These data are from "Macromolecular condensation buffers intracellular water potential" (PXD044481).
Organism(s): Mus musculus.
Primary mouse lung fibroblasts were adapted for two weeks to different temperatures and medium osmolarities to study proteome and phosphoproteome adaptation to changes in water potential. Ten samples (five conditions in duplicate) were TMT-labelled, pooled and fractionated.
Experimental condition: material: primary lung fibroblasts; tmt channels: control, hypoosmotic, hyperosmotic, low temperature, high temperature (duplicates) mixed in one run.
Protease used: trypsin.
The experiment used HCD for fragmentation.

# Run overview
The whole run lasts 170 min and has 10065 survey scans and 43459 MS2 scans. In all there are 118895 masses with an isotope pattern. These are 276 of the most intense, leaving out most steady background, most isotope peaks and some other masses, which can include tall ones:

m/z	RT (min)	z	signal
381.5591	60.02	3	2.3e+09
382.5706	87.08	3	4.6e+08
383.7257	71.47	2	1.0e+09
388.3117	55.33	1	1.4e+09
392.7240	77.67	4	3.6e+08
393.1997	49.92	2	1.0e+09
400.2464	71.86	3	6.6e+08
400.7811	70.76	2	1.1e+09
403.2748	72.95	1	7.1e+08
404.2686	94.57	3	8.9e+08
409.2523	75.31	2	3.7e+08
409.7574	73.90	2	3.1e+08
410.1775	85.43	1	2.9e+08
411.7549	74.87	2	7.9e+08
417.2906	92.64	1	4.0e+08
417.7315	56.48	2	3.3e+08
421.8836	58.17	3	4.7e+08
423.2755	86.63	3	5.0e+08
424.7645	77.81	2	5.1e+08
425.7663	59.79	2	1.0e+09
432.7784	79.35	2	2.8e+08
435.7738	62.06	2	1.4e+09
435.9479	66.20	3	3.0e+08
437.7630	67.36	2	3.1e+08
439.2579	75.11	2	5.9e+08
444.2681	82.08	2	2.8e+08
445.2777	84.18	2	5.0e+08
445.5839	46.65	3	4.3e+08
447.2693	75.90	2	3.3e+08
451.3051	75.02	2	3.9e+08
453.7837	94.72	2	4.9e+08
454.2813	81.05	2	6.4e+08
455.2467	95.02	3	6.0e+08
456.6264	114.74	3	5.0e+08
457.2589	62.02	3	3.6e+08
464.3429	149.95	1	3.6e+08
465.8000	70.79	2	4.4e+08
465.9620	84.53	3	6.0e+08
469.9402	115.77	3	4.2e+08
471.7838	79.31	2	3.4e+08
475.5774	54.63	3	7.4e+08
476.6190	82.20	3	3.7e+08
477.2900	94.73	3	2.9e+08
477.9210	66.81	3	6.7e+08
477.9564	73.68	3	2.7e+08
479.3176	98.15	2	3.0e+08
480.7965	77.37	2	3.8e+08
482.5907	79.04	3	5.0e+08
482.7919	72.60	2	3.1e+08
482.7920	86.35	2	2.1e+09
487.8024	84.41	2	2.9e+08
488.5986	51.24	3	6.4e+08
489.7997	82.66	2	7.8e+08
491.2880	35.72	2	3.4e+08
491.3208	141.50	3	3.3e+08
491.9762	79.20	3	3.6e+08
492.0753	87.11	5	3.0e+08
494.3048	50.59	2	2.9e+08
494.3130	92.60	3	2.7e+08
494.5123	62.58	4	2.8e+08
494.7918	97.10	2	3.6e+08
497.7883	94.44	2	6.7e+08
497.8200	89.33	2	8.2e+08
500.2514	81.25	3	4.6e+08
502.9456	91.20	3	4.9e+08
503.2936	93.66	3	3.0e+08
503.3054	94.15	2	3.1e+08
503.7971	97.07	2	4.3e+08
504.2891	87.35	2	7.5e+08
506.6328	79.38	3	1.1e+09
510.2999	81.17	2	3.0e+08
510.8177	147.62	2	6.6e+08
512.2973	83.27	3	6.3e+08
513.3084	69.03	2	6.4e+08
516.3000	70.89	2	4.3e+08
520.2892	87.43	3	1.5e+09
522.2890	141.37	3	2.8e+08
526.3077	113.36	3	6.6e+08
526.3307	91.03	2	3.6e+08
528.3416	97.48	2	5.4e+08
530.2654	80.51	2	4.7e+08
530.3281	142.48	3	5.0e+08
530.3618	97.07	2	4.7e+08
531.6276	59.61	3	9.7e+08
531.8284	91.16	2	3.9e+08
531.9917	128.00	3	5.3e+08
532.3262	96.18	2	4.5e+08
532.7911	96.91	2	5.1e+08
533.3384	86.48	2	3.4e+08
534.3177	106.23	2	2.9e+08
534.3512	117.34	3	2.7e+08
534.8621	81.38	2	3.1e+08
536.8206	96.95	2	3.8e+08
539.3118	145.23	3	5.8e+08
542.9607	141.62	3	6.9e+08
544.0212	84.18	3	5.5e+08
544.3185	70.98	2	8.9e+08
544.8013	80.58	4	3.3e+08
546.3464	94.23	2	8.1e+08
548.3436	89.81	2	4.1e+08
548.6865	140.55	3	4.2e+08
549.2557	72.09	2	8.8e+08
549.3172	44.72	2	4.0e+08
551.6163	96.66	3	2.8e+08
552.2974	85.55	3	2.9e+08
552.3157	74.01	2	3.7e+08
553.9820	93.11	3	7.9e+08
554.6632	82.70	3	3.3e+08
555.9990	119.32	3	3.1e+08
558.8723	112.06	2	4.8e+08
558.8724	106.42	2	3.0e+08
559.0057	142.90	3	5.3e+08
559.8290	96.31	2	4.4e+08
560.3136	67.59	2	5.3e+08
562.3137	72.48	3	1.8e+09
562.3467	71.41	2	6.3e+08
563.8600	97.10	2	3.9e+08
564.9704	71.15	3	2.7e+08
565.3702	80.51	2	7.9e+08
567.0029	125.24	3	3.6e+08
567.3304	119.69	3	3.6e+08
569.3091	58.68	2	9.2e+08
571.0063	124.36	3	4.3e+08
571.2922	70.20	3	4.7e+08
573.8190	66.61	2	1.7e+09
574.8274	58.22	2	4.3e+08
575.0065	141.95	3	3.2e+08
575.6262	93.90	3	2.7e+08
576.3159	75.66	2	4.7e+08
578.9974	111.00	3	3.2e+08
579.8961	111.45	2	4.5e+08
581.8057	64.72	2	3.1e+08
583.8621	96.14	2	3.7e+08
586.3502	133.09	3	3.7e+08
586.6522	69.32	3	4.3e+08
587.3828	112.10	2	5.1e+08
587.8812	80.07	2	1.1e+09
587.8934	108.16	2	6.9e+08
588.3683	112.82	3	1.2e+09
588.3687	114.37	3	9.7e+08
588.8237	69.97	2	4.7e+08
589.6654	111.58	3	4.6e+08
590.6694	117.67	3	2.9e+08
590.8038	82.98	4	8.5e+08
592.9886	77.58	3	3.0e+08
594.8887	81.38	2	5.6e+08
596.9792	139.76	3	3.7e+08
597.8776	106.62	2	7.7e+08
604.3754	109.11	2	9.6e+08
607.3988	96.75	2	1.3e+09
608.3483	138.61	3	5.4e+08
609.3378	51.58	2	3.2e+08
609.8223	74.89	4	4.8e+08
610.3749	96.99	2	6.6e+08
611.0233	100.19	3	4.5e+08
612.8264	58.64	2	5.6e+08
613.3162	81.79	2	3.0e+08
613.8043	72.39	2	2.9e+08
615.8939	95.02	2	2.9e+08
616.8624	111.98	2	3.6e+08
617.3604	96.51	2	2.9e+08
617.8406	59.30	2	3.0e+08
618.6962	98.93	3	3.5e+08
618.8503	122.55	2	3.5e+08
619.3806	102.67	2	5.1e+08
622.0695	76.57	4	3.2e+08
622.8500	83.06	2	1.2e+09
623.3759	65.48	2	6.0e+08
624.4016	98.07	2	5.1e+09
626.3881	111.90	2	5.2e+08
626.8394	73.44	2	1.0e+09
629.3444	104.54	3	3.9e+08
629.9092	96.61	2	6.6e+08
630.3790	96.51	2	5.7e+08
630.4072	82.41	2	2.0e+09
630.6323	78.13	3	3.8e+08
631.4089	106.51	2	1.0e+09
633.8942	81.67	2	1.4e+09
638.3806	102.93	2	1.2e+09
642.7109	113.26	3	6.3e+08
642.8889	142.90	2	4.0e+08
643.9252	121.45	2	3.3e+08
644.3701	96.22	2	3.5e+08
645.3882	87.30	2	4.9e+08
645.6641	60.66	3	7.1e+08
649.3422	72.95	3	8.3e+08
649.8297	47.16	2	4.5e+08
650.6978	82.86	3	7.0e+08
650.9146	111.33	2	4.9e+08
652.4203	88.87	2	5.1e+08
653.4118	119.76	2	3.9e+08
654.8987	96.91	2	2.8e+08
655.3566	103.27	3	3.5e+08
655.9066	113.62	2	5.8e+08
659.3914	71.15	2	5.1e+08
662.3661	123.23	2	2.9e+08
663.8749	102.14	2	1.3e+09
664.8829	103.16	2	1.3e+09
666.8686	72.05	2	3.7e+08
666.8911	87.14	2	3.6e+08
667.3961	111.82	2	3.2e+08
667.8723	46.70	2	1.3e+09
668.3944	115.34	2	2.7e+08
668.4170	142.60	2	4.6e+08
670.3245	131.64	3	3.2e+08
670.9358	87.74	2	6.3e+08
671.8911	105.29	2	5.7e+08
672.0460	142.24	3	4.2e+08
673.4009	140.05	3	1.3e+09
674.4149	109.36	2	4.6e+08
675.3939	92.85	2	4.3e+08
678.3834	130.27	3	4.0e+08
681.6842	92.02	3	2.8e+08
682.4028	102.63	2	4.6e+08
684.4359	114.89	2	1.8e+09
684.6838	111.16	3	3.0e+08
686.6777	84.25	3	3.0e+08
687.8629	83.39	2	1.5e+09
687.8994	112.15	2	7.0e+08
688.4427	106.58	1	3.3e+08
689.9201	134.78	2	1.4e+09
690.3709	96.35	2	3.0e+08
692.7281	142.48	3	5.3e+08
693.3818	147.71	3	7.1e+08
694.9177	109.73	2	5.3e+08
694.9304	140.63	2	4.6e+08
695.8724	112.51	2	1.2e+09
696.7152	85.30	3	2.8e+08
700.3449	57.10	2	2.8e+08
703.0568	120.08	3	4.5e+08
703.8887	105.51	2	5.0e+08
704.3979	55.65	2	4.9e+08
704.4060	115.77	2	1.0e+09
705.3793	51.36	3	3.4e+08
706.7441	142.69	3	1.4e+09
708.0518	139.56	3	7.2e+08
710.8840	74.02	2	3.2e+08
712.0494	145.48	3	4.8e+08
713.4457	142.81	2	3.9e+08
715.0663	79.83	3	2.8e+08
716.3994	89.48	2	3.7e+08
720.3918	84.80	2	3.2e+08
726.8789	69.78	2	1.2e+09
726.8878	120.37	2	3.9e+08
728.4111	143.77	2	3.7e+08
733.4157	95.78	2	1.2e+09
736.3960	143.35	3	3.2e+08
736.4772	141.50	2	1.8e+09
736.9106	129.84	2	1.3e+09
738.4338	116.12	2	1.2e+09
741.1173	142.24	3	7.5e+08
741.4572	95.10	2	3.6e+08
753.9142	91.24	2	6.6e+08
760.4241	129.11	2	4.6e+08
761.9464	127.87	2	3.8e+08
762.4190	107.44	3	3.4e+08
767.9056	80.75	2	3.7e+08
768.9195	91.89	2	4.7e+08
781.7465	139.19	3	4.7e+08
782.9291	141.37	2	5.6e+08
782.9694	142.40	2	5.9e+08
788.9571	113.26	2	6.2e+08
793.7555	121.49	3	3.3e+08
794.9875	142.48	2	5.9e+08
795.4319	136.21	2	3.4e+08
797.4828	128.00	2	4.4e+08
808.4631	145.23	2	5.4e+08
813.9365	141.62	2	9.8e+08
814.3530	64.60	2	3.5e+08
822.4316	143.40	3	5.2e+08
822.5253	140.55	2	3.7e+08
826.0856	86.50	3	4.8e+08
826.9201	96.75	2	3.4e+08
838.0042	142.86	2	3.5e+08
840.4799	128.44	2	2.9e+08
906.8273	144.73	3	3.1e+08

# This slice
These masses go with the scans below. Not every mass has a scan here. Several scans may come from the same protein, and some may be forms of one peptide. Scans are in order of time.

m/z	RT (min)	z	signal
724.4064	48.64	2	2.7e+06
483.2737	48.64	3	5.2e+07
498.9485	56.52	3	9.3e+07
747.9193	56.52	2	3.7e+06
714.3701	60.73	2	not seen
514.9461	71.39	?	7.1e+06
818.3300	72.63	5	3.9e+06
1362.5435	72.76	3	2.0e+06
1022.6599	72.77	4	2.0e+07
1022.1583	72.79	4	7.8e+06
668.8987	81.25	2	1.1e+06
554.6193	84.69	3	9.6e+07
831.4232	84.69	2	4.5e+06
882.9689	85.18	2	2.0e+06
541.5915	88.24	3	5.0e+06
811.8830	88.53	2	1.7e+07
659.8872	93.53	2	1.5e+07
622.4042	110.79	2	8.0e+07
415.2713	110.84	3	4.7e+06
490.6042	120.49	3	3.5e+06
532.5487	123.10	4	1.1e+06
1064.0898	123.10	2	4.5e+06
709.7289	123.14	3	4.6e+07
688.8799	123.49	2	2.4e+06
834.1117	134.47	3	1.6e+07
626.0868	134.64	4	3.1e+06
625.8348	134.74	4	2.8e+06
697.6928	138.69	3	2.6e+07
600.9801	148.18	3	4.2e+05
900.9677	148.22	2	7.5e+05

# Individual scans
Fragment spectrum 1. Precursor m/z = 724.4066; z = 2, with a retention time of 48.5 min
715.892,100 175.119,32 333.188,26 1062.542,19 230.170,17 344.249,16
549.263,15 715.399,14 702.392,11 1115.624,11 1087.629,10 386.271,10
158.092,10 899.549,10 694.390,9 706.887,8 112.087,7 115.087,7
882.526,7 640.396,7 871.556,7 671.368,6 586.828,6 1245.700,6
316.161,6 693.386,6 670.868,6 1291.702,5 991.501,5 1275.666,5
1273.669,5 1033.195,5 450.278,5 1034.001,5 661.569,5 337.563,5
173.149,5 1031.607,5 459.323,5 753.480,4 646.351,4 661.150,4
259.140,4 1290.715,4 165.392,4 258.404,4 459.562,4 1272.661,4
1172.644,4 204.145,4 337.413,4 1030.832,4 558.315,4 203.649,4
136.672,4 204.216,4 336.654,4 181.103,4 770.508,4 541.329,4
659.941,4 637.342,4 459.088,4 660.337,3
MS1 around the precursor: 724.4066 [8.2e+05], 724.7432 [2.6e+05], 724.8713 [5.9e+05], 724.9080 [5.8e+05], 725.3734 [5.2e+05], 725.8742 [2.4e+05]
Peak annotations: 175.119 -> y1, 333.188 -> y3, 549.263 -> y5, 991.501 -> y9, 1062.542 -> y10, 386.271 -> b1, 770.508 -> b5, 899.549 -> b6, 450.278 -> b6^2, 1115.624 -> b8, 558.315 -> b8^2, 1172.644 -> b9, 586.828 -> b9^2, 158.092 -> y1-NH3, 259.140 -> y2-NH3, 316.161 -> y3-NH3, 541.329 -> b3-NH3, 640.396 -> b4-NH3, 753.480 -> b5-NH3, 882.526 -> b6-NH3, 871.556 -> a6, 1087.629 -> a8, 715.399 -> parent-H2O^2, 715.892 -> parent-NH3^2, 112.087 -> Imm-R-NH3, 230.170 -> cleaved tag
Top hit: (tmt)-RATVLESEGTR
Probability: 99%

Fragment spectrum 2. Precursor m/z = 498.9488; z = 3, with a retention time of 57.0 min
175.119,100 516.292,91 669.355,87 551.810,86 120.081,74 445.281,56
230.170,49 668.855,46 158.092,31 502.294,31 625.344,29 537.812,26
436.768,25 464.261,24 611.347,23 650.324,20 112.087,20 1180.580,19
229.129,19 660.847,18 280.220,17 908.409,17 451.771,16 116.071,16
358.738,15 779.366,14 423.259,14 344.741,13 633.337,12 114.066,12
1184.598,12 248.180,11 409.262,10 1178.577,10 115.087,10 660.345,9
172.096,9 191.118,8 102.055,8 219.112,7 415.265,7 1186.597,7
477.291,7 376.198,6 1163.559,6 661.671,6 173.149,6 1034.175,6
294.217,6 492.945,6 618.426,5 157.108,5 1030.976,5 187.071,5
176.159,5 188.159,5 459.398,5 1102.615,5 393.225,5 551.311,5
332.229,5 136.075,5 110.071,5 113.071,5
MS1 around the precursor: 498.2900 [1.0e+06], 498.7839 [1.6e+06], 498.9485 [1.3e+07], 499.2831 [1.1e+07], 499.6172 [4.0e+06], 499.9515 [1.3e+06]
Peak annotations: 175.119 -> y1, 393.225 -> y3, 464.261 -> y4, 650.324 -> y6, 779.366 -> y7, 908.409 -> y8, 294.217 -> b1^2, 358.738 -> b2^2, 423.259 -> b3^2, 451.771 -> b4^2, 516.292 -> b5^2, 1102.615 -> b6, 551.810 -> b6^2, 625.344 -> b7^2, 157.108 -> y1-H2O, 158.092 -> y1-NH3, 229.129 -> y2-NH3, 376.198 -> y3-NH3, 492.945 -> parent-H2O^3, 187.071 -> EG internal, 191.118 -> AF-CO internal, 219.112 -> AF internal, 102.055 -> Imm-E, 112.087 -> Imm-R-NH3, 120.081 -> Imm-F, 230.170 -> cleaved tag
Top hit: (tmt)-K(tmt)EEGEAFAR
Probability: 99%

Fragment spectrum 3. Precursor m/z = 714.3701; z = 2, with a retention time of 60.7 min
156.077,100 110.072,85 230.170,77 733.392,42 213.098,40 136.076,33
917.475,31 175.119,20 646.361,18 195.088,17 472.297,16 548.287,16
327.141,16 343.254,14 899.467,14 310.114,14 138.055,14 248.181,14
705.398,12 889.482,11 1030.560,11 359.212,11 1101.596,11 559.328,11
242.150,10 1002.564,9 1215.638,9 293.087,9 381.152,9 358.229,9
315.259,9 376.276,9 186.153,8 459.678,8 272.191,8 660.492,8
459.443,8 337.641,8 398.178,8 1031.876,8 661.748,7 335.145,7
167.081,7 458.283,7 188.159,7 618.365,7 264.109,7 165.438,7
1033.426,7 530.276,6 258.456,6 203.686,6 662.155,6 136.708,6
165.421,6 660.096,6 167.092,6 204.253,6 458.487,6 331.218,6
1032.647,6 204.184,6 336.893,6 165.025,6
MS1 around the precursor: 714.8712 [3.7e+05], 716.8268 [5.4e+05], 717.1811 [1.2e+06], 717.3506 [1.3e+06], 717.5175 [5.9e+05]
Peak annotations: 156.077 -> y1, 213.098 -> y2, 327.141 -> y3, 398.178 -> y4, 343.254 -> b1, 472.297 -> b2, 559.328 -> b3, 646.361 -> b4, 733.392 -> b5, 917.475 -> b7, 1030.560 -> b8, 1101.596 -> b9, 1215.638 -> b10, 195.088 -> y2-H2O, 310.114 -> y3-NH3, 381.152 -> y4-NH3, 899.467 -> b7-H2O, 315.259 -> a1, 618.365 -> a4, 705.398 -> a5, 889.482 -> a7, 1002.564 -> a8, 110.072 -> Imm-H, 230.170 -> cleaved tag
Top hit: (tmt)-IESSSPSLANGH
Probability: 99%

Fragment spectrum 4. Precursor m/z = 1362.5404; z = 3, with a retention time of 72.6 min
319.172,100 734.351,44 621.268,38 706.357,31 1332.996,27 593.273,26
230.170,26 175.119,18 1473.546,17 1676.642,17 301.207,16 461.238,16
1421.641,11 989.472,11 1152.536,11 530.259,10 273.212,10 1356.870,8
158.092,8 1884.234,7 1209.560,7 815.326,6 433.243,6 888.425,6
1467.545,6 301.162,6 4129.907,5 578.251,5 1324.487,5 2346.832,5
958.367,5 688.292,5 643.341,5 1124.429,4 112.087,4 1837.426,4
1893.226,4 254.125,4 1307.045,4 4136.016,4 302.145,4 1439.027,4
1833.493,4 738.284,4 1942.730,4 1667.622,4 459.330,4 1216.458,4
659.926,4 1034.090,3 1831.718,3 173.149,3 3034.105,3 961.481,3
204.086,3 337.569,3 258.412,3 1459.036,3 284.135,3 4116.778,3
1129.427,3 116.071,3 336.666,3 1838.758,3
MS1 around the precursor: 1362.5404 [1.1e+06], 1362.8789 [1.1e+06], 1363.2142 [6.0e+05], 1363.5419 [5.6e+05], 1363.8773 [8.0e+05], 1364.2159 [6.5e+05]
Peak annotations: 175.119 -> y1, 319.172 -> y3, 578.251 -> y6, 738.284 -> y7, 958.367 -> y9, 1129.427 -> y11, 1216.458 -> y12, 1473.546 -> y14, 815.326 -> y15^2, 1124.429 -> y21^2, 1332.996 -> y24^2, 1439.027 -> y26^2, 1467.545 -> y27^2, 1676.642 -> y31^2, 1893.226 -> y34^2, 301.207 -> b1, 461.238 -> b2, 621.268 -> b3, 734.351 -> b4, 888.425 -> b6, 989.472 -> b7, 1152.536 -> b8, 1209.560 -> b9, 1421.641 -> b11, 1838.758 -> b14, 1307.045 -> b21^2, 1884.234 -> b32^2, 158.092 -> y1-NH3, 301.162 -> y3-H2O, 302.145 -> y3-NH3, 1942.730 -> y19-NH3, 1324.487 -> y24-NH3^2, 1459.036 -> y27-NH3^2, 1667.622 -> y31-H2O^2, 273.212 -> a1, 433.243 -> a2, 593.273 -> a3, 706.357 -> a4, 961.481 -> a7, 1356.870 -> parent-NH3^3, 112.087 -> Imm-R-NH3, 230.170 -> cleaved tag
Top hit: (tmt)-AC(cam)C(cam)LPGTYGPDC(cam)QEC(cam)QGGSERPC(cam)SGNGYC(cam)SGDGSR
Probability: 99%

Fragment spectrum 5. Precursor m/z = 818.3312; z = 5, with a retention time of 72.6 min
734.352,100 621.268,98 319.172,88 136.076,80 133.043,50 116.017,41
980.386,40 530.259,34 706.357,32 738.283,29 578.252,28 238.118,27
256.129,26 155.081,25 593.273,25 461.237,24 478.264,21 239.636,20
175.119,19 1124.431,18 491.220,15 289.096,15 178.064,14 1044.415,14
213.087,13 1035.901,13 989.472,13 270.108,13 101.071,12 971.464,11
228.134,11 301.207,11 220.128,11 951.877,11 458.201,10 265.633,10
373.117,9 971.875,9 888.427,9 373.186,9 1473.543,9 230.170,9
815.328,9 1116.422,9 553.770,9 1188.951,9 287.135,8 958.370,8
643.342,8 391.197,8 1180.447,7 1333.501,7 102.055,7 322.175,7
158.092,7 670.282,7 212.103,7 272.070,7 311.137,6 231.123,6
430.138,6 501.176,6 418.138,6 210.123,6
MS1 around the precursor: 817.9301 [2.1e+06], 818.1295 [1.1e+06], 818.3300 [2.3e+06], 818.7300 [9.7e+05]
Peak annotations: 175.119 -> y1, 319.172 -> y3, 491.220 -> y5, 578.252 -> y6, 738.283 -> y7, 958.370 -> y9, 1473.543 -> y14, 815.328 -> y15^2, 951.877 -> y18^2, 980.386 -> y19^2, 1044.415 -> y20^2, 1124.431 -> y21^2, 1188.951 -> y22^2, 301.207 -> b1, 461.237 -> b2, 621.268 -> b3, 734.352 -> b4, 888.427 -> b6, 989.472 -> b7, 158.092 -> y1-NH3, 971.875 -> y19-NH3^2, 1035.901 -> y20-NH3^2, 1180.447 -> y22-NH3^2, 971.464 -> b7-H2O, 593.273 -> a3, 706.357 -> a4, 155.081 -> PG internal, 213.087 -> PD internal, 238.118 -> PGT-H2O internal, 256.129 -> PGT internal, 270.108 -> GPD internal, 289.096 -> C(cam)Q internal, 373.117 -> PDC(cam) internal, 418.138 -> C(cam)QE internal, 430.138 -> GPDC(cam) internal, 501.176 -> PDC(cam)Q internal, 101.071 -> Imm-Q, 102.055 -> Imm-E, 133.043 -> Imm-C(cam), 136.076 -> Imm-Y, 230.170 -> cleaved tag
Top hit: (tmt)-AC(cam)C(cam)LPGTYGPDC(cam)QEC(cam)QGGSERPC(cam)SGNGYC(cam)SGDGSR isolated at M+2
Probability: 98%

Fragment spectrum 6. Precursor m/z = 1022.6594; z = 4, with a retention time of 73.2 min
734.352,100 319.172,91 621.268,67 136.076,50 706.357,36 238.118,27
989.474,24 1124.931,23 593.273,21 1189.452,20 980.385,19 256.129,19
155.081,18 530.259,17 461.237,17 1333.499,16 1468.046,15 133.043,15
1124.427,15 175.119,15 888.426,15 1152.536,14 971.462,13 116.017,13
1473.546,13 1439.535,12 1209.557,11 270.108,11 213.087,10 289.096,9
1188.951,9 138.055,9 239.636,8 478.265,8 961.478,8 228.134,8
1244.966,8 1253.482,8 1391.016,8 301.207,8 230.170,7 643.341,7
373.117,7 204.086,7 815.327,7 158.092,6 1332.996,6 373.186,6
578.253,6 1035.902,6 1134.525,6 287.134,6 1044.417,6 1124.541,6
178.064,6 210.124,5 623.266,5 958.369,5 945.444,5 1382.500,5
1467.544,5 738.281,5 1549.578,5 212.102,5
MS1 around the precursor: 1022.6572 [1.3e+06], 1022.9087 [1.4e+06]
Peak annotations: 175.119 -> y1, 319.172 -> y3, 578.253 -> y6, 738.281 -> y7, 958.369 -> y9, 1473.546 -> y14, 815.327 -> y15^2, 980.385 -> y19^2, 1044.417 -> y20^2, 1124.427 -> y21^2, 1188.951 -> y22^2, 1332.996 -> y24^2, 1467.544 -> y27^2, 301.207 -> b1, 461.237 -> b2, 621.268 -> b3, 734.352 -> b4, 888.426 -> b6, 989.474 -> b7, 1152.536 -> b8, 1209.557 -> b9, 158.092 -> y1-NH3, 1035.902 -> y20-NH3^2, 971.462 -> b7-H2O, 1134.525 -> b8-H2O, 593.273 -> a3, 706.357 -> a4, 961.478 -> a7, 1124.541 -> a8, 155.081 -> PG internal, 213.087 -> PD internal, 238.118 -> PGT-H2O internal, 256.129 -> PGT internal, 270.108 -> GPD internal, 289.096 -> C(cam)Q internal, 373.117 -> PDC(cam) internal, 133.043 -> Imm-C(cam), 136.076 -> Imm-Y, 230.170 -> cleaved tag, 1124.931 -> y21^2 iso1, 1189.452 -> y22^2 iso1, 1333.499 -> y24^2 iso1, 1468.046 -> y27^2 iso1
Top hit: (tmt)-AC(cam)C(cam)LPGTYGPDC(cam)QEC(cam)QGGSERPC(cam)SGNGYC(cam)SGDGSR isolated at M+2
Probability: 90%
Alternative assignments: (tmt)-AC(cam)C(cam)LPGTYGPDC(cam)Q(deam)EC(cam)QGGSERPC(cam)SGNGYC(cam)SGDGSR isolated at M+1, probability 5%
The 1 Da shift has two readings: isotope or deamidation.

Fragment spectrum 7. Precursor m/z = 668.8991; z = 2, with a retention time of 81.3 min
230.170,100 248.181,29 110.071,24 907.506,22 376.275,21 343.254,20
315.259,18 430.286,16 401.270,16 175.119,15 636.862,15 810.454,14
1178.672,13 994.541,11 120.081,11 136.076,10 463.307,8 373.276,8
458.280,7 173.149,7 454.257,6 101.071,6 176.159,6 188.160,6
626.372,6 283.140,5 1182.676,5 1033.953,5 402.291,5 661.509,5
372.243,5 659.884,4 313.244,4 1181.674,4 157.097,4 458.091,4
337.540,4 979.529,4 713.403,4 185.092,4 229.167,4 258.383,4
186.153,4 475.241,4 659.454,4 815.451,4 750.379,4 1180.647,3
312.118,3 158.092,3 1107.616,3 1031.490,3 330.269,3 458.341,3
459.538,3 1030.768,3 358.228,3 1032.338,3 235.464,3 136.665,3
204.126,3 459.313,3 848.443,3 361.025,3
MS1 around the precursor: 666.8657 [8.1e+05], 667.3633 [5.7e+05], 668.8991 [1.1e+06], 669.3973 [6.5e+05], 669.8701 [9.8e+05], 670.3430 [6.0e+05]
Peak annotations: 376.275 -> y1, 463.307 -> y2, 626.372 -> y3, 713.403 -> y4, 810.454 -> y5, 907.506 -> y6, 454.257 -> y6^2, 994.541 -> y7, 343.254 -> b1, 430.286 -> b2, 315.259 -> a1, 402.291 -> a2, 136.076 -> Imm-Y, 230.170 -> cleaved tag
Top hit: (tmt)-LSPPSYSK(tmt)
Probability: 99%

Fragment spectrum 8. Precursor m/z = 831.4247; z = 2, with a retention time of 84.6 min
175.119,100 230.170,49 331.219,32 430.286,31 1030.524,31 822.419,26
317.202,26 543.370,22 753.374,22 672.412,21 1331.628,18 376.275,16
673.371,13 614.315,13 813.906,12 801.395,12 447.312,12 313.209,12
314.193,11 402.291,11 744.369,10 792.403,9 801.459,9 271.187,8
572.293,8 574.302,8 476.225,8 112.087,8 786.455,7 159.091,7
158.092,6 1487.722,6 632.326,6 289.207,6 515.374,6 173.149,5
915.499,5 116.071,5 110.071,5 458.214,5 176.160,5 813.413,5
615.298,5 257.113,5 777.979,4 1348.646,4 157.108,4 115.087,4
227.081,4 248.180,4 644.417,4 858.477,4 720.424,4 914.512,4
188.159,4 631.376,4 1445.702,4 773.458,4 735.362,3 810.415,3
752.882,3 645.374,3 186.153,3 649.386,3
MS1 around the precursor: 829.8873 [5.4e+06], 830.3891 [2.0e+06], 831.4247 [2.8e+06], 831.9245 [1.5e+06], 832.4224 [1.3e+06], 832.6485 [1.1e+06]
Peak annotations: 175.119 -> y1, 331.219 -> y2, 632.326 -> y4, 317.202 -> b1, 430.286 -> b2, 543.370 -> b3, 672.412 -> b4, 801.459 -> b5, 858.477 -> b6, 915.499 -> b7, 1030.524 -> b8, 1331.628 -> b10, 1487.722 -> b11, 744.369 -> b11^2, 157.108 -> y1-H2O, 158.092 -> y1-NH3, 313.209 -> y2-H2O, 314.193 -> y2-NH3, 614.315 -> y4-H2O, 615.298 -> y4-NH3, 735.362 -> b11-H2O^2, 289.207 -> a1, 402.291 -> a2, 515.374 -> a3, 644.417 -> a4, 773.458 -> a5, 822.419 -> parent-H2O^2, 458.214 -> WDR internal, 112.087 -> Imm-R-NH3, 159.091 -> Imm-W, 230.170 -> cleaved tag
Top hit: (tmt)-SLIEEGGDWDRR
Probability: 99%

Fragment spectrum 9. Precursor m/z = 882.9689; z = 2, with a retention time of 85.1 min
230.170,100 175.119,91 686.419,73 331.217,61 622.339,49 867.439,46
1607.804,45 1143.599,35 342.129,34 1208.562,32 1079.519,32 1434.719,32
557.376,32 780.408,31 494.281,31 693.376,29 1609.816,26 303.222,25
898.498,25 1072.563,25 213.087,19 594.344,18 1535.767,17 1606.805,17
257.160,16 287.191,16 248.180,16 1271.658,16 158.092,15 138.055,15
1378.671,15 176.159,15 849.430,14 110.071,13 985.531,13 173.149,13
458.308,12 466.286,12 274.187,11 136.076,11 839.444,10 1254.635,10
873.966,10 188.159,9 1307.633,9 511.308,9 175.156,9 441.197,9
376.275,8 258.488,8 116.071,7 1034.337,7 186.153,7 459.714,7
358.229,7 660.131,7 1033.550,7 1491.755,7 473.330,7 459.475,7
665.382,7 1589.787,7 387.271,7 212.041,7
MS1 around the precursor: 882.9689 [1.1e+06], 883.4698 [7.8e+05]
Peak annotations: 175.119 -> y1, 274.187 -> y2, 387.271 -> y3, 458.308 -> y4, 557.376 -> y5, 686.419 -> y6, 898.498 -> y8, 985.531 -> y9, 1072.563 -> y10, 1143.599 -> y11, 1271.658 -> y12, 1434.719 -> y13, 331.217 -> b1, 494.281 -> b2, 622.339 -> b3, 693.376 -> b4, 780.408 -> b5, 867.439 -> b6, 1079.519 -> b8, 1208.562 -> b9, 1307.633 -> b10, 1378.671 -> b11, 1491.755 -> b12, 158.092 -> y1-NH3, 257.160 -> y2-NH3, 1254.635 -> y12-NH3, 849.430 -> b6-H2O, 303.222 -> a1, 466.286 -> a2, 594.344 -> a3, 665.382 -> a4, 839.444 -> a6, 873.966 -> parent-H2O^2, 213.087 -> PD internal, 342.129 -> PDE internal, 441.197 -> PDEV internal, 136.076 -> Imm-Y, 230.170 -> cleaved tag
Top hit: (tmt)-TYQASSPDEVALVR
Probability: 99%

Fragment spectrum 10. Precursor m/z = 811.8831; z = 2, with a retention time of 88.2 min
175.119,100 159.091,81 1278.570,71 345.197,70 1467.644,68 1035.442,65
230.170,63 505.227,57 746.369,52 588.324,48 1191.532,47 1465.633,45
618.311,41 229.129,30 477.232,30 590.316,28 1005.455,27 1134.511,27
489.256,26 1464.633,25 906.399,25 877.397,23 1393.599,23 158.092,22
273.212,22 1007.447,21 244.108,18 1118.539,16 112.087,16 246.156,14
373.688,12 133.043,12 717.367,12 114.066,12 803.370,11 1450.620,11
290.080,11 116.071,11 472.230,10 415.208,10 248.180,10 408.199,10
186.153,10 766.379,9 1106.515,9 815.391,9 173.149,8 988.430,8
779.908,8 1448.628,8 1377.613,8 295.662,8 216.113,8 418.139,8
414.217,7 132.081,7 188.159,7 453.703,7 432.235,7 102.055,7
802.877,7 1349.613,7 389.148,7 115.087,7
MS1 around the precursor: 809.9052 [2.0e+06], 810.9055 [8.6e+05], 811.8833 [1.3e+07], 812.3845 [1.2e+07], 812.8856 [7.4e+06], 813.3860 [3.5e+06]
Peak annotations: 175.119 -> y1, 246.156 -> y2, 432.235 -> y3, 489.256 -> y4, 588.324 -> y5, 717.367 -> y6, 877.397 -> y7, 1005.455 -> y8, 1118.539 -> y9, 1278.570 -> y10, 345.197 -> b1, 505.227 -> b2, 618.311 -> b3, 746.369 -> b4, 906.399 -> b5, 1035.442 -> b6, 1134.511 -> b7, 1191.532 -> b8, 1377.613 -> b9, 158.092 -> y1-NH3, 229.129 -> y2-NH3, 415.208 -> y3-NH3, 472.230 -> y4-NH3, 988.430 -> y8-NH3, 477.232 -> a2, 590.316 -> a3, 1007.447 -> a6, 1106.515 -> a7, 1349.613 -> a9, 802.877 -> parent-H2O^2, 803.370 -> parent-NH3^2, 216.113 -> GW-CO internal, 244.108 -> GW internal, 290.080 -> C(cam)E internal, 389.148 -> C(cam)EV internal, 418.139 -> QC(cam)E internal, 102.055 -> Imm-E, 112.087 -> Imm-R-NH3, 133.043 -> Imm-C(cam), 159.091 -> Imm-W, 230.170 -> cleaved tag
Top hit: (tmt)-DC(cam)IQC(cam)EVGWAR
Probability: 99%

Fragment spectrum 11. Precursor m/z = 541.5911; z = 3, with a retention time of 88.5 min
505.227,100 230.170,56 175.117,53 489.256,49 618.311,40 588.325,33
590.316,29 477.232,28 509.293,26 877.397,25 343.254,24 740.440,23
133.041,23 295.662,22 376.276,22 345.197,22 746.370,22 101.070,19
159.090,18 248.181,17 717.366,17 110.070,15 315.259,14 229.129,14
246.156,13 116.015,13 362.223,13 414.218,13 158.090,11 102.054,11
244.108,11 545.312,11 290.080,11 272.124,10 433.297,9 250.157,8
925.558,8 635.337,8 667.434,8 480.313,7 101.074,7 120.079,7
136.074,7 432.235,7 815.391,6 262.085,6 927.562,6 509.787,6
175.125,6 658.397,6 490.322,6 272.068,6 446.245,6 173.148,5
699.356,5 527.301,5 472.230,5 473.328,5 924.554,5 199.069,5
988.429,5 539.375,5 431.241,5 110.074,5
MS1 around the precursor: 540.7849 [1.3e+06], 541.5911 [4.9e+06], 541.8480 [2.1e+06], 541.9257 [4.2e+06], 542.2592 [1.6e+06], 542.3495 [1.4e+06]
Same neutral mass as scan 10, in a different charge state and at about the same time. The peaks in common include that scan's b4, y1, y2, y3, y4, y5, y6 and y7.
Peak annotations: 175.117 -> y1, 246.156 -> y2, 432.235 -> y3, 489.256 -> y4, 588.325 -> y5, 717.366 -> y6, 877.397 -> y7, 345.197 -> b1, 505.227 -> b2, 618.311 -> b3, 746.370 -> b4, 158.090 -> y1-NH3, 229.129 -> y2-NH3, 472.230 -> y4-NH3, 699.356 -> y6-H2O, 988.429 -> y8-NH3, 477.232 -> a2, 590.316 -> a3, 244.108 -> GW internal, 262.085 -> C(cam)E-CO internal, 272.068 -> C(cam)E-H2O internal, 290.080 -> C(cam)E internal, 101.070 -> Imm-Q, 102.054 -> Imm-E, 133.041 -> Imm-C(cam), 159.090 -> Imm-W, 230.170 -> cleaved tag
Top hit: (tmt)-DC(cam)IQC(cam)EVGWAR
Probability: 99%

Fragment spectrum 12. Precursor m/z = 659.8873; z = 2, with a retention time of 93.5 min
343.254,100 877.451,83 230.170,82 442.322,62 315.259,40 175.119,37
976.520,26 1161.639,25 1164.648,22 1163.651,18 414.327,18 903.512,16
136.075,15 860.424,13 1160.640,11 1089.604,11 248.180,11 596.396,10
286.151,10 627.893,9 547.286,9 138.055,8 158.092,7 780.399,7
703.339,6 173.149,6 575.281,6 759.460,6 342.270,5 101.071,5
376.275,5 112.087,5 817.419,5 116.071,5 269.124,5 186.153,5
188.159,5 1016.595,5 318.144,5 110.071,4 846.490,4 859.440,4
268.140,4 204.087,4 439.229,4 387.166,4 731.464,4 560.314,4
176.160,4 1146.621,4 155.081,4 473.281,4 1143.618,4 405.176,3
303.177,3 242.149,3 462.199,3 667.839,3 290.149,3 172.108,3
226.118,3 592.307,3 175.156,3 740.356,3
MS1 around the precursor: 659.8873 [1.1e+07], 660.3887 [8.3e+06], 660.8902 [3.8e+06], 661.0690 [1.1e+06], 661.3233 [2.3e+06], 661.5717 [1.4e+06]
Peak annotations: 175.119 -> y1, 303.177 -> y2, 473.281 -> y4, 560.314 -> y5, 780.399 -> y7, 877.451 -> y8, 439.229 -> y8^2, 976.520 -> y9, 343.254 -> b1, 442.322 -> b2, 596.396 -> b4, 759.460 -> b5, 846.490 -> b6, 903.512 -> b7, 1016.595 -> b8, 158.092 -> y1-NH3, 286.151 -> y2-NH3, 859.440 -> y8-H2O, 860.424 -> y8-NH3, 315.259 -> a1, 414.327 -> a2, 731.464 -> a5, 155.081 -> PG internal, 242.149 -> LQ internal, 318.144 -> PGY internal, 405.176 -> PGYS internal, 462.199 -> PGYSG internal, 575.281 -> PGYSGL internal, 101.071 -> Imm-Q, 112.087 -> Imm-R-NH3, 136.075 -> Imm-Y, 230.170 -> cleaved tag
Top hit: (tmt)-LVPGYSGLQR
Probability: 99%

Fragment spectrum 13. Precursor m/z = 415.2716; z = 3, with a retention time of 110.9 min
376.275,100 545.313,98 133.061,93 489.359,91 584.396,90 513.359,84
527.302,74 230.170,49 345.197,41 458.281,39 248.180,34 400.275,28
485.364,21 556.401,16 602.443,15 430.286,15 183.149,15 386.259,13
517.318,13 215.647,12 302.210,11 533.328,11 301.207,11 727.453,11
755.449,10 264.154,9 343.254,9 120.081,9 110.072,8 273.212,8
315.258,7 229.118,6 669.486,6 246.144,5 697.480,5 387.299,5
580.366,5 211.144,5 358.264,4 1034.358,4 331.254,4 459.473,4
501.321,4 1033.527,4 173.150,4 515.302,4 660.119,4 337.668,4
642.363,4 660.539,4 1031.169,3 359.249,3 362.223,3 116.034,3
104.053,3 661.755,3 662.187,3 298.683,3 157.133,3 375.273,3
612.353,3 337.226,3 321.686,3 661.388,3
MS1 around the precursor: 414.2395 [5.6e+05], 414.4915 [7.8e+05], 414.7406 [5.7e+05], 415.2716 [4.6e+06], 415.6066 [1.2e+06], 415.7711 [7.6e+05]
Peak annotations: 376.275 -> y1, 489.359 -> y2, 602.443 -> y3, 345.197 -> b1, 458.281 -> b2, 545.313 -> b3, 642.363 -> b4, 755.449 -> b5, 358.264 -> y1-H2O, 359.249 -> y1-NH3, 527.302 -> b3-H2O, 430.286 -> a2, 517.318 -> a3, 727.453 -> a5, 183.149 -> PL-CO internal, 211.144 -> PL internal, 230.170 -> cleaved tag
Top hit: (tmt)-DISPLLK(tmt)
Probability: 70%
Alternative assignments: (tmt)-DLSPLLK(tmt), probability 15%; (tmt)-DISPILK(tmt), probability 15%
Leucine and isoleucine cannot be told apart here.

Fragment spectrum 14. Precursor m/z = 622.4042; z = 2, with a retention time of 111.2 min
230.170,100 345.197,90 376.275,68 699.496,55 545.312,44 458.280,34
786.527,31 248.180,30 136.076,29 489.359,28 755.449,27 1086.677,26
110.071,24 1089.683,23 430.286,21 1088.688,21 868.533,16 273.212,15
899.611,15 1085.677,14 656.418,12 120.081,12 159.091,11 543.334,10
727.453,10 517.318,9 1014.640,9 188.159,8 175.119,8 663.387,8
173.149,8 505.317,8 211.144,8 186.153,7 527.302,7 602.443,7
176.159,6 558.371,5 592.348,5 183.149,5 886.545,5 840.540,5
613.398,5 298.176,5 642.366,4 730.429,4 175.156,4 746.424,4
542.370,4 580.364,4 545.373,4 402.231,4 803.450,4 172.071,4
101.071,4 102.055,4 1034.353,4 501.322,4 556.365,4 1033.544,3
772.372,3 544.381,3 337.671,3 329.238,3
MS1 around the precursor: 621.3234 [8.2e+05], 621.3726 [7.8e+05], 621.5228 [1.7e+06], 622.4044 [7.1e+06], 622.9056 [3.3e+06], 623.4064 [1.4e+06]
Peak annotations: 376.275 -> y1, 489.359 -> y2, 602.443 -> y3, 699.496 -> y4, 786.527 -> y5, 899.611 -> y6, 345.197 -> b1, 458.280 -> b2, 545.312 -> b3, 642.366 -> b4, 755.449 -> b5, 868.533 -> b6, 527.302 -> b3-H2O, 430.286 -> a2, 517.318 -> a3, 727.453 -> a5, 840.540 -> a6, 613.398 -> parent-H2O^2, 183.149 -> PL-CO internal, 211.144 -> PL internal, 298.176 -> ISP internal, 230.170 -> cleaved tag
Top hit: (tmt)-DISPLLK(tmt)
Probability: 70%
Alternative assignments: (tmt)-DLSPLLK(tmt), probability 15%; (tmt)-DISPILK(tmt), probability 15%
Leucine and isoleucine cannot be told apart here.

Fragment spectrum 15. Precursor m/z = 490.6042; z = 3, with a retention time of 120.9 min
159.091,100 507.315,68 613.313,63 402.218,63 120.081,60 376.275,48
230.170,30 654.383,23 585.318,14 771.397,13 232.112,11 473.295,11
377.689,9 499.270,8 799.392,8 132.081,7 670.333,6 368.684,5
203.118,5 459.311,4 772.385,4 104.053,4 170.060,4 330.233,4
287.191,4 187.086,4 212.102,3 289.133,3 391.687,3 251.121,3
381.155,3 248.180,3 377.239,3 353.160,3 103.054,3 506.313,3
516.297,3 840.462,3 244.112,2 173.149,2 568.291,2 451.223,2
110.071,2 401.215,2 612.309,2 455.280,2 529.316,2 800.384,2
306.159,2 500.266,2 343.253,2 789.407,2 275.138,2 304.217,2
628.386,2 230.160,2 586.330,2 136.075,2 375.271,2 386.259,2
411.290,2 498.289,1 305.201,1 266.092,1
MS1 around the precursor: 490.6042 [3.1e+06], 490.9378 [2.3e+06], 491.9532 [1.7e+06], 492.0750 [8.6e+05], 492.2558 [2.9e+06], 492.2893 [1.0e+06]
Peak annotations: nothing assigned
Top hit: unknown

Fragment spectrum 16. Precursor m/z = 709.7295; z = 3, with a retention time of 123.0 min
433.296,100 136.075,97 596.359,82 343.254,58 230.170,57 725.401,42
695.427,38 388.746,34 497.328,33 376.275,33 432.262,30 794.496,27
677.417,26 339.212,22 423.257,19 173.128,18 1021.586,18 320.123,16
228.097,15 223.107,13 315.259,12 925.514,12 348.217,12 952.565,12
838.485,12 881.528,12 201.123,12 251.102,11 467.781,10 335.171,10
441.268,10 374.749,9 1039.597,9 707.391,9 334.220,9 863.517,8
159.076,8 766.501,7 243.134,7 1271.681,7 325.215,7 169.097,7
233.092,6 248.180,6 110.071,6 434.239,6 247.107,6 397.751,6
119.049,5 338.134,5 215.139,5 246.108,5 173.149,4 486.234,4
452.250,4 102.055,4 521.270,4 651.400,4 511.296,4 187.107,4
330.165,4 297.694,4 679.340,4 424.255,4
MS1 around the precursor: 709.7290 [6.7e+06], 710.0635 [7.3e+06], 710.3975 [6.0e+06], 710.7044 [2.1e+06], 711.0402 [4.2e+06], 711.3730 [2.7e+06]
Peak annotations: 376.275 -> y1, 433.296 -> y2, 596.359 -> y3, 725.401 -> y4, 838.485 -> y5, 925.514 -> y6, 343.254 -> b1, 497.328 -> b3, 695.427 -> b5, 794.496 -> b6, 881.528 -> b7, 952.565 -> b8, 1039.597 -> b9, 707.391 -> y4-H2O, 677.417 -> b5-H2O, 863.517 -> b7-H2O, 1021.586 -> b9-H2O, 1271.681 -> b11-H2O, 315.259 -> a1, 766.501 -> a6, 159.076 -> SA internal, 169.097 -> VS-H2O internal, 173.128 -> TV-CO internal, 187.107 -> VS internal, 201.123 -> TV internal, 215.139 -> LE-CO internal, 223.107 -> SY-CO internal, 228.097 -> SAS-H2O internal, 233.092 -> SY-H2O internal, 243.134 -> LE internal, 246.108 -> SAS internal, 251.102 -> SY internal, 320.123 -> SYS-H2O internal, 330.165 -> SLE internal, 338.134 -> SYS internal, 452.250 -> PGPTV internal, 102.055 -> Imm-E, 136.075 -> Imm-Y, 230.170 -> cleaved tag
Top hit: (tmt)-LPGPTVSASYSLEYGK(tmt)
Probability: 99%

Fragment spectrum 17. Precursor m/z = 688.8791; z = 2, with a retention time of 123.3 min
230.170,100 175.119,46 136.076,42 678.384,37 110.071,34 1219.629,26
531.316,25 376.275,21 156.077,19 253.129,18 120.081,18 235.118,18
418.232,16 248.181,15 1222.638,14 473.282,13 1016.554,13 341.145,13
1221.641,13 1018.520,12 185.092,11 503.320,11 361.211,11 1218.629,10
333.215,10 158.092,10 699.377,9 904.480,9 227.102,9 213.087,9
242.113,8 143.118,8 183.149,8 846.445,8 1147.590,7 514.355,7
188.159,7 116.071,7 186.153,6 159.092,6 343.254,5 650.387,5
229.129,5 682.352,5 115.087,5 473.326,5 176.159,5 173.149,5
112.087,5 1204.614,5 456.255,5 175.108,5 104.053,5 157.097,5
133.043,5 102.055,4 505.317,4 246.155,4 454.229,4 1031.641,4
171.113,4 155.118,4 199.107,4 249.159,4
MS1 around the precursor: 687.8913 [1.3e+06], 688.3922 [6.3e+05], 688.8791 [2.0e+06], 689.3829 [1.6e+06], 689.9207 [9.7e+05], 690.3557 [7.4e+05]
Peak annotations: 175.119 -> y1, 246.155 -> y2, 473.282 -> y4, 699.377 -> y6, 846.445 -> y7, 1016.554 -> y9, 361.211 -> b1, 418.232 -> b2, 531.316 -> b3, 678.384 -> b4, 904.480 -> b6, 1018.520 -> b7, 158.092 -> y1-NH3, 229.129 -> y2-NH3, 456.255 -> y4-NH3, 682.352 -> y6-NH3, 333.215 -> a1, 503.320 -> a3, 650.387 -> a4, 341.145 -> PEN internal, 454.229 -> PENL internal, 102.055 -> Imm-E, 104.053 -> Imm-M, 112.087 -> Imm-R-NH3, 120.081 -> Imm-F, 230.170 -> cleaved tag
Top hit: (tmt)-MGIFPENLAR
Probability: 99%

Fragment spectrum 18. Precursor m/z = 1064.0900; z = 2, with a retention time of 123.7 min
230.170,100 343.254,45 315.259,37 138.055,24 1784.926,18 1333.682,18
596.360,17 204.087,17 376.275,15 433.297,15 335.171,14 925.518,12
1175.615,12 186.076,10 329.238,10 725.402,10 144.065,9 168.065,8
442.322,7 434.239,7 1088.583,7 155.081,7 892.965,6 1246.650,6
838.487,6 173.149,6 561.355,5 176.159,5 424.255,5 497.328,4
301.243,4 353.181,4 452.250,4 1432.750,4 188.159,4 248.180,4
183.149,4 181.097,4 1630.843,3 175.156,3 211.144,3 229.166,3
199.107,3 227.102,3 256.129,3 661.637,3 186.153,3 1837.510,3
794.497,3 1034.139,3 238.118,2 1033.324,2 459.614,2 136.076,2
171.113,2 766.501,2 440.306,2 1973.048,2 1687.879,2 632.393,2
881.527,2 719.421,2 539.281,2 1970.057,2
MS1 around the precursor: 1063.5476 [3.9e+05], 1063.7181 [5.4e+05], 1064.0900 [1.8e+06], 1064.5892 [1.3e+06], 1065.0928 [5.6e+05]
Same neutral mass as scan 16, in a different charge state. The peaks in common include scan 16's b6, b7, y1, y2, y3, y4, y5 and y6.
Peak annotations: 376.275 -> y1, 433.297 -> y2, 596.360 -> y3, 725.402 -> y4, 838.487 -> y5, 925.518 -> y6, 1088.583 -> y7, 1175.615 -> y8, 1246.650 -> y9, 1333.682 -> y10, 1432.750 -> y11, 1630.843 -> y13, 1687.879 -> y14, 1784.926 -> y15, 892.965 -> y15^2, 343.254 -> b1, 440.306 -> b2, 497.328 -> b3, 794.497 -> b6, 881.527 -> b7, 315.259 -> a1, 766.501 -> a6, 155.081 -> PG internal, 171.113 -> PT-CO internal, 181.097 -> PT-H2O internal, 199.107 -> PT internal, 238.118 -> GPT-H2O internal, 256.129 -> GPT internal, 353.181 -> PGPT internal, 452.250 -> PGPTV internal, 539.281 -> PGPTVS internal, 136.076 -> Imm-Y, 230.170 -> cleaved tag
Top hit: (tmt)-LPGPTVSASYSLEYGK(tmt)
Probability: 99%

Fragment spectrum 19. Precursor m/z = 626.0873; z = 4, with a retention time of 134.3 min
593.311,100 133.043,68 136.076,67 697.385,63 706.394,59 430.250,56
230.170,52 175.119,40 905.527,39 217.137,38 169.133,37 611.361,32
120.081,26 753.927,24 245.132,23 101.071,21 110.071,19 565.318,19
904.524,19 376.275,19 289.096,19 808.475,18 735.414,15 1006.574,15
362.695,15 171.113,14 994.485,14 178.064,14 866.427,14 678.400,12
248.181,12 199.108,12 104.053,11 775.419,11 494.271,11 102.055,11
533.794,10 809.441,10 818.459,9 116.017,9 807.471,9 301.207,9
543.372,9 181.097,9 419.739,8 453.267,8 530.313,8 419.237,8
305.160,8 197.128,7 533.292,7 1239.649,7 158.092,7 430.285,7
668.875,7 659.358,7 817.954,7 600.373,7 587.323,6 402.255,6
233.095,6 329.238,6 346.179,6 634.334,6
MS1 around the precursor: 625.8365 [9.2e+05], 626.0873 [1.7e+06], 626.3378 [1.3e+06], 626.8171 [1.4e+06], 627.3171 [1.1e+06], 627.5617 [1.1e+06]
Peak annotations: 175.119 -> y1, 494.271 -> y4, 678.400 -> y6, 735.414 -> y7, 611.361 -> y9^2, 668.875 -> y10^2, 697.385 -> y11^2, 753.927 -> y12^2, 817.954 -> y13^2, 301.207 -> b1, 430.250 -> b2, 593.311 -> b3, 706.394 -> b4, 866.427 -> b5, 994.485 -> b6, 158.092 -> y1-NH3, 305.160 -> y2-NH3, 809.441 -> y13-NH3^2, 402.255 -> a2, 565.318 -> a3, 171.113 -> IG internal, 289.096 -> C(cam)Q internal, 530.313 -> GDK(tmt) internal, 659.358 -> GDK(tmt)E internal, 101.071 -> Imm-Q, 102.055 -> Imm-E, 120.081 -> Imm-F, 133.043 -> Imm-C(cam), 136.076 -> Imm-Y, 230.170 -> cleaved tag, 818.459 -> y13^2 iso1
Top hit: (tmt)-AEYLC(cam)QIGDK(tmt)EGALTAFR isolated at M+1
Probability: 99%

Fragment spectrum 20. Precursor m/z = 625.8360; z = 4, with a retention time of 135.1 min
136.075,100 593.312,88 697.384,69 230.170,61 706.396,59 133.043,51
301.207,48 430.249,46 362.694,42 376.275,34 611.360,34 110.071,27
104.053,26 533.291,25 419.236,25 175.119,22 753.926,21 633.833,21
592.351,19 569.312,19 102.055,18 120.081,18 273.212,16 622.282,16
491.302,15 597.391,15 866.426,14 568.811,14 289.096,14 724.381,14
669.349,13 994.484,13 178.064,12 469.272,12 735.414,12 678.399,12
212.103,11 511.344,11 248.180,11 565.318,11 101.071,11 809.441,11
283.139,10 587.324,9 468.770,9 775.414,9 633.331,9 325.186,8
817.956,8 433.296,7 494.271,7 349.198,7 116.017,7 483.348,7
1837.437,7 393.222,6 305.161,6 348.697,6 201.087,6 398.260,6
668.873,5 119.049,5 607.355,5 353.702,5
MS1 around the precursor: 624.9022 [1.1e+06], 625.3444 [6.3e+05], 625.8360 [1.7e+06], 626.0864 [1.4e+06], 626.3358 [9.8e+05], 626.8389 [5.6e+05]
Peak annotations: 175.119 -> y1, 393.222 -> y3, 494.271 -> y4, 607.355 -> y5, 678.399 -> y6, 735.414 -> y7, 611.360 -> y9^2, 668.873 -> y10^2, 697.384 -> y11^2, 753.926 -> y12^2, 817.956 -> y13^2, 301.207 -> b1, 430.249 -> b2, 593.312 -> b3, 706.396 -> b4, 866.426 -> b5, 994.484 -> b6, 305.161 -> y2-NH3, 809.441 -> y13-NH3^2, 273.212 -> a1, 565.318 -> a3, 289.096 -> C(cam)Q internal, 101.071 -> Imm-Q, 102.055 -> Imm-E, 120.081 -> Imm-F, 133.043 -> Imm-C(cam), 136.075 -> Imm-Y, 230.170 -> cleaved tag
Top hit: (tmt)-AEYLC(cam)QIGDK(tmt)EGALTAFR
Probability: 99%

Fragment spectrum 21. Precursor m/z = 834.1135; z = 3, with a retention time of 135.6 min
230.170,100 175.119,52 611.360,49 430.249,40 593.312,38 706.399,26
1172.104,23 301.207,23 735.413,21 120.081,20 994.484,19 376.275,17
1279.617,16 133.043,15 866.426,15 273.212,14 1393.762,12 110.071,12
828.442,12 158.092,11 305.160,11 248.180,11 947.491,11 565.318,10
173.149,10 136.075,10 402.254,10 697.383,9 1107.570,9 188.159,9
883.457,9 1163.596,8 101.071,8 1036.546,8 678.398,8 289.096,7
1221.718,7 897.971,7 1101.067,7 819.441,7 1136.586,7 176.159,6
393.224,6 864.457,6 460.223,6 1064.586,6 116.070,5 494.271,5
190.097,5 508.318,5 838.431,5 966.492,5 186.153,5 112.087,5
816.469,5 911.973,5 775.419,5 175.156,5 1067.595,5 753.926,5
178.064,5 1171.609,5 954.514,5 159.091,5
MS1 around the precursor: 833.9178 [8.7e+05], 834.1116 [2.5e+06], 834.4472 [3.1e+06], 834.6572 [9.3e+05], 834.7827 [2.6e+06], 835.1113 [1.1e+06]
The same neutral mass as scan 20, at another charge. Shared peaks include that scan's y1, y3, y4, y6, y7, y9^2, y11^2 and y12^2.
Peak annotations: 175.119 -> y1, 393.224 -> y3, 494.271 -> y4, 678.398 -> y6, 735.413 -> y7, 864.457 -> y8, 1221.718 -> y9, 611.360 -> y9^2, 1393.762 -> y11, 697.383 -> y11^2, 753.926 -> y12^2, 897.971 -> y14^2, 954.514 -> y15^2, 301.207 -> b1, 430.249 -> b2, 593.312 -> b3, 706.399 -> b4, 866.426 -> b5, 994.484 -> b6, 1107.570 -> b7, 1279.617 -> b9, 883.457 -> b11^2, 911.973 -> b12^2, 947.491 -> b13^2, 158.092 -> y1-NH3, 305.160 -> y2-NH3, 273.212 -> a1, 402.254 -> a2, 565.318 -> a3, 838.431 -> a5, 966.492 -> a6, 828.442 -> parent-NH3^3, 289.096 -> C(cam)Q internal, 101.071 -> Imm-Q, 112.087 -> Imm-R-NH3, 120.081 -> Imm-F, 133.043 -> Imm-C(cam), 136.075 -> Imm-Y, 230.170 -> cleaved tag
Top hit: (tmt)-AEYLC(cam)QIGDK(tmt)EGALTAFR
Probability: 99%

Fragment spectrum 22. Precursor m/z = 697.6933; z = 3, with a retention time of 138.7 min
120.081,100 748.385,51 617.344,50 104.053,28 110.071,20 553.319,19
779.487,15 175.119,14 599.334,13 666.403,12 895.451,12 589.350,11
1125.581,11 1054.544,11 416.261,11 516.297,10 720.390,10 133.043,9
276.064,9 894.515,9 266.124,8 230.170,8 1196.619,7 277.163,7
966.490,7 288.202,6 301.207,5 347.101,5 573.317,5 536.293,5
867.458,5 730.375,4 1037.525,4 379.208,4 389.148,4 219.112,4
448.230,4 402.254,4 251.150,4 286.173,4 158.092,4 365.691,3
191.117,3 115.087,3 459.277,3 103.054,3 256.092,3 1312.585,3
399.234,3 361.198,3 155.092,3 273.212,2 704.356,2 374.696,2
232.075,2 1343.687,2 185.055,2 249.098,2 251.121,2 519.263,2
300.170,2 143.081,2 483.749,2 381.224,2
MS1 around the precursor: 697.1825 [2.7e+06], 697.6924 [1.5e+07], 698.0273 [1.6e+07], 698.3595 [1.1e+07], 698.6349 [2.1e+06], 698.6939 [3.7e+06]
Peak annotations: 175.119 -> y1, 288.202 -> y2, 416.261 -> y3, 553.319 -> y4, 277.163 -> y4^2, 666.403 -> y5, 779.487 -> y6, 894.515 -> y7, 1054.544 -> y8, 1125.581 -> y9, 1196.619 -> y10, 1343.687 -> y11, 301.207 -> b1, 402.254 -> b2, 459.277 -> b3, 516.297 -> b4, 617.344 -> b5, 748.385 -> b6, 895.451 -> b7, 966.490 -> b8, 1037.525 -> b9, 1312.585 -> b11, 158.092 -> y1-NH3, 399.234 -> y3-NH3, 536.293 -> y4-NH3, 519.263 -> y8-NH3^2, 599.334 -> b5-H2O, 730.375 -> b6-H2O, 273.212 -> a1, 589.350 -> a5, 720.390 -> a6, 867.458 -> a7, 115.087 -> AA-CO internal, 143.081 -> AA internal, 191.117 -> FA-CO internal, 219.112 -> FA internal, 232.075 -> AC(cam) internal, 251.150 -> LH internal, 266.124 -> HQ internal, 276.064 -> C(cam)D internal, 347.101 -> AC(cam)D internal, 379.208 -> LHQ internal, 389.148 -> C(cam)DL internal, 104.053 -> Imm-M, 110.071 -> Imm-H, 120.081 -> Imm-F, 133.043 -> Imm-C(cam), 230.170 -> cleaved tag
Top hit: (tmt)-ATGGTMFAAC(cam)DLLHQLR
Probability: 99%

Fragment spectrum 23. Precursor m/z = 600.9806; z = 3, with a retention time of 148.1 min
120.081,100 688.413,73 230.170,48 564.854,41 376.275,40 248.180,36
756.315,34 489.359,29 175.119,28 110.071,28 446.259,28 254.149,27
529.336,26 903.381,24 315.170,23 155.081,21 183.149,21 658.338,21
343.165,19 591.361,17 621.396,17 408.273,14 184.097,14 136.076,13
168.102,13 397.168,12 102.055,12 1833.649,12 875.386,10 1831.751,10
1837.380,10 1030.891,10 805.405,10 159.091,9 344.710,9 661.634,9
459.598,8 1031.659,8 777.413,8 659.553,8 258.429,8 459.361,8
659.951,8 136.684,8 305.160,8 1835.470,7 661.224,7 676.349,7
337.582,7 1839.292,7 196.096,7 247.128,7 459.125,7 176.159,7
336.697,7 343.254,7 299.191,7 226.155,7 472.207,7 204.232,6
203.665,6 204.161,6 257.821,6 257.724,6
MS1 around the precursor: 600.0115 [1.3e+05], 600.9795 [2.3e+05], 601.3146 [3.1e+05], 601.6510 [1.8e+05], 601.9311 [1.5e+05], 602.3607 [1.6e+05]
Peak annotations: 175.119 -> y1, 591.361 -> y5, 688.413 -> y6, 344.710 -> y6^2, 397.168 -> b1, 756.315 -> b4, 903.381 -> b5, 305.160 -> y2-NH3, 446.259 -> b2-H3PO4, 658.338 -> b4-H3PO4, 805.405 -> b5-H3PO4, 875.386 -> a5, 254.149 -> PGV internal, 120.081 -> Imm-F, 230.170 -> cleaved tag
Top hit: (tmt)-S(ph)FPDFPIPGVLFR
Probability: 99%

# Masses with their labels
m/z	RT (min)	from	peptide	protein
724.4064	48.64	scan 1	(tmt)-RATVLESEGTR	Stoml2
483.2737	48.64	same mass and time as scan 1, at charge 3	(tmt)-RATVLESEGTR	Stoml2
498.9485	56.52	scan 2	(tmt)-K(tmt)EEGEAFAR	Rab2a
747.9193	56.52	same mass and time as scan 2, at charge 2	(tmt)-K(tmt)EEGEAFAR	Rab2a
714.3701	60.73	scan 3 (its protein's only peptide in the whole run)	(tmt)-IESSSPSLANGH	Hspg2 (rests on one peptide)
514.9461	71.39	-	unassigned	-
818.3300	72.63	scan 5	(tmt)-AC(cam)C(cam)LPGTYGPDC(cam)QEC(cam)QGGSERPC(cam)SGNGYC(cam)SGDGSR isolated at M+2	Creld2
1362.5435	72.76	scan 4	(tmt)-AC(cam)C(cam)LPGTYGPDC(cam)QEC(cam)QGGSERPC(cam)SGNGYC(cam)SGDGSR	Creld2
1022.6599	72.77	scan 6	(tmt)-AC(cam)C(cam)LPGTYGPDC(cam)QEC(cam)QGGSERPC(cam)SGNGYC(cam)SGDGSR isolated at M+2	Creld2
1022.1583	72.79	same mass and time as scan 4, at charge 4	(tmt)-AC(cam)C(cam)LPGTYGPDC(cam)QEC(cam)QGGSERPC(cam)SGNGYC(cam)SGDGSR	Creld2
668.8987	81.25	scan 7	(tmt)-LSPPSYSK(tmt)	Atp9b
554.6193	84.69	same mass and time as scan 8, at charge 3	(tmt)-SLIEEGGDWDRR	Psmd6
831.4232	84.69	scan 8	(tmt)-SLIEEGGDWDRR	Psmd6
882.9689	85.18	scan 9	(tmt)-TYQASSPDEVALVR	Atp9b
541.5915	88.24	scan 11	(tmt)-DC(cam)IQC(cam)EVGWAR	Creld2
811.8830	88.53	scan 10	(tmt)-DC(cam)IQC(cam)EVGWAR	Creld2
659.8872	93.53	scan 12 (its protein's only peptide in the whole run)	(tmt)-LVPGYSGLQR	St3gal2 (rests on one peptide)
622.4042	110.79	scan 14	(tmt)-DISPLLK(tmt) (I or L uncertain)	Aprt (or a close relative)
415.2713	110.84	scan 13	(tmt)-DISPLLK(tmt) (I or L uncertain)	Aprt (or a close relative)
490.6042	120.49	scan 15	unassigned	-
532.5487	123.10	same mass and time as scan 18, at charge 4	(tmt)-LPGPTVSASYSLEYGK(tmt)	Aprt
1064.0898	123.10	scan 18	(tmt)-LPGPTVSASYSLEYGK(tmt)	Aprt
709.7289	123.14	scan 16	(tmt)-LPGPTVSASYSLEYGK(tmt)	Aprt
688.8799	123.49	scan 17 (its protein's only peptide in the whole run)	(tmt)-MGIFPENLAR	Lats1 (rests on one peptide)
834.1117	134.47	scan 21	(tmt)-AEYLC(cam)QIGDK(tmt)EGALTAFR	Psmd6
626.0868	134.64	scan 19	(tmt)-AEYLC(cam)QIGDK(tmt)EGALTAFR isolated at M+1	Psmd6
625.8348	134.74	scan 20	(tmt)-AEYLC(cam)QIGDK(tmt)EGALTAFR	Psmd6
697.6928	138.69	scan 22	(tmt)-ATGGTMFAAC(cam)DLLHQLR	Aprt
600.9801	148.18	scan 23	(tmt)-S(ph)FPDFPIPGVLFR	Aprt
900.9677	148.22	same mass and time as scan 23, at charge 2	(tmt)-S(ph)FPDFPIPGVLFR	Aprt

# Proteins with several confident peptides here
- Scans 4, 5, 6, 10 and 11: 2 peptides of Protein disulfide isomerase Creld2 (Creld2, Q9CYA0). These scans cover residues 124-158 and 211-221 of its 350 residues.
- Scans 7 and 9: 2 peptides of Probable phospholipid-transporting ATPase IIB (Atp9b, P98195). These scans cover residues 582-595 and 1136-1143 of its 1146 residues.
- Scans 8, 19, 20 and 21: 2 peptides of 26S proteasome non-ATPase regulatory subunit 6 (Psmd6, Q99JI4). These scans cover residues 108-125 and 166-177 of its 389 residues.
- Scans 13, 14, 16, 18, 22 and 23: 4 peptides of Adenine phosphoribosyltransferase (Aprt, P08030). These scans cover residues 15-34, 92-107 and 131-147 of its 180 residues. 1 of the peptides could also come from a close relative.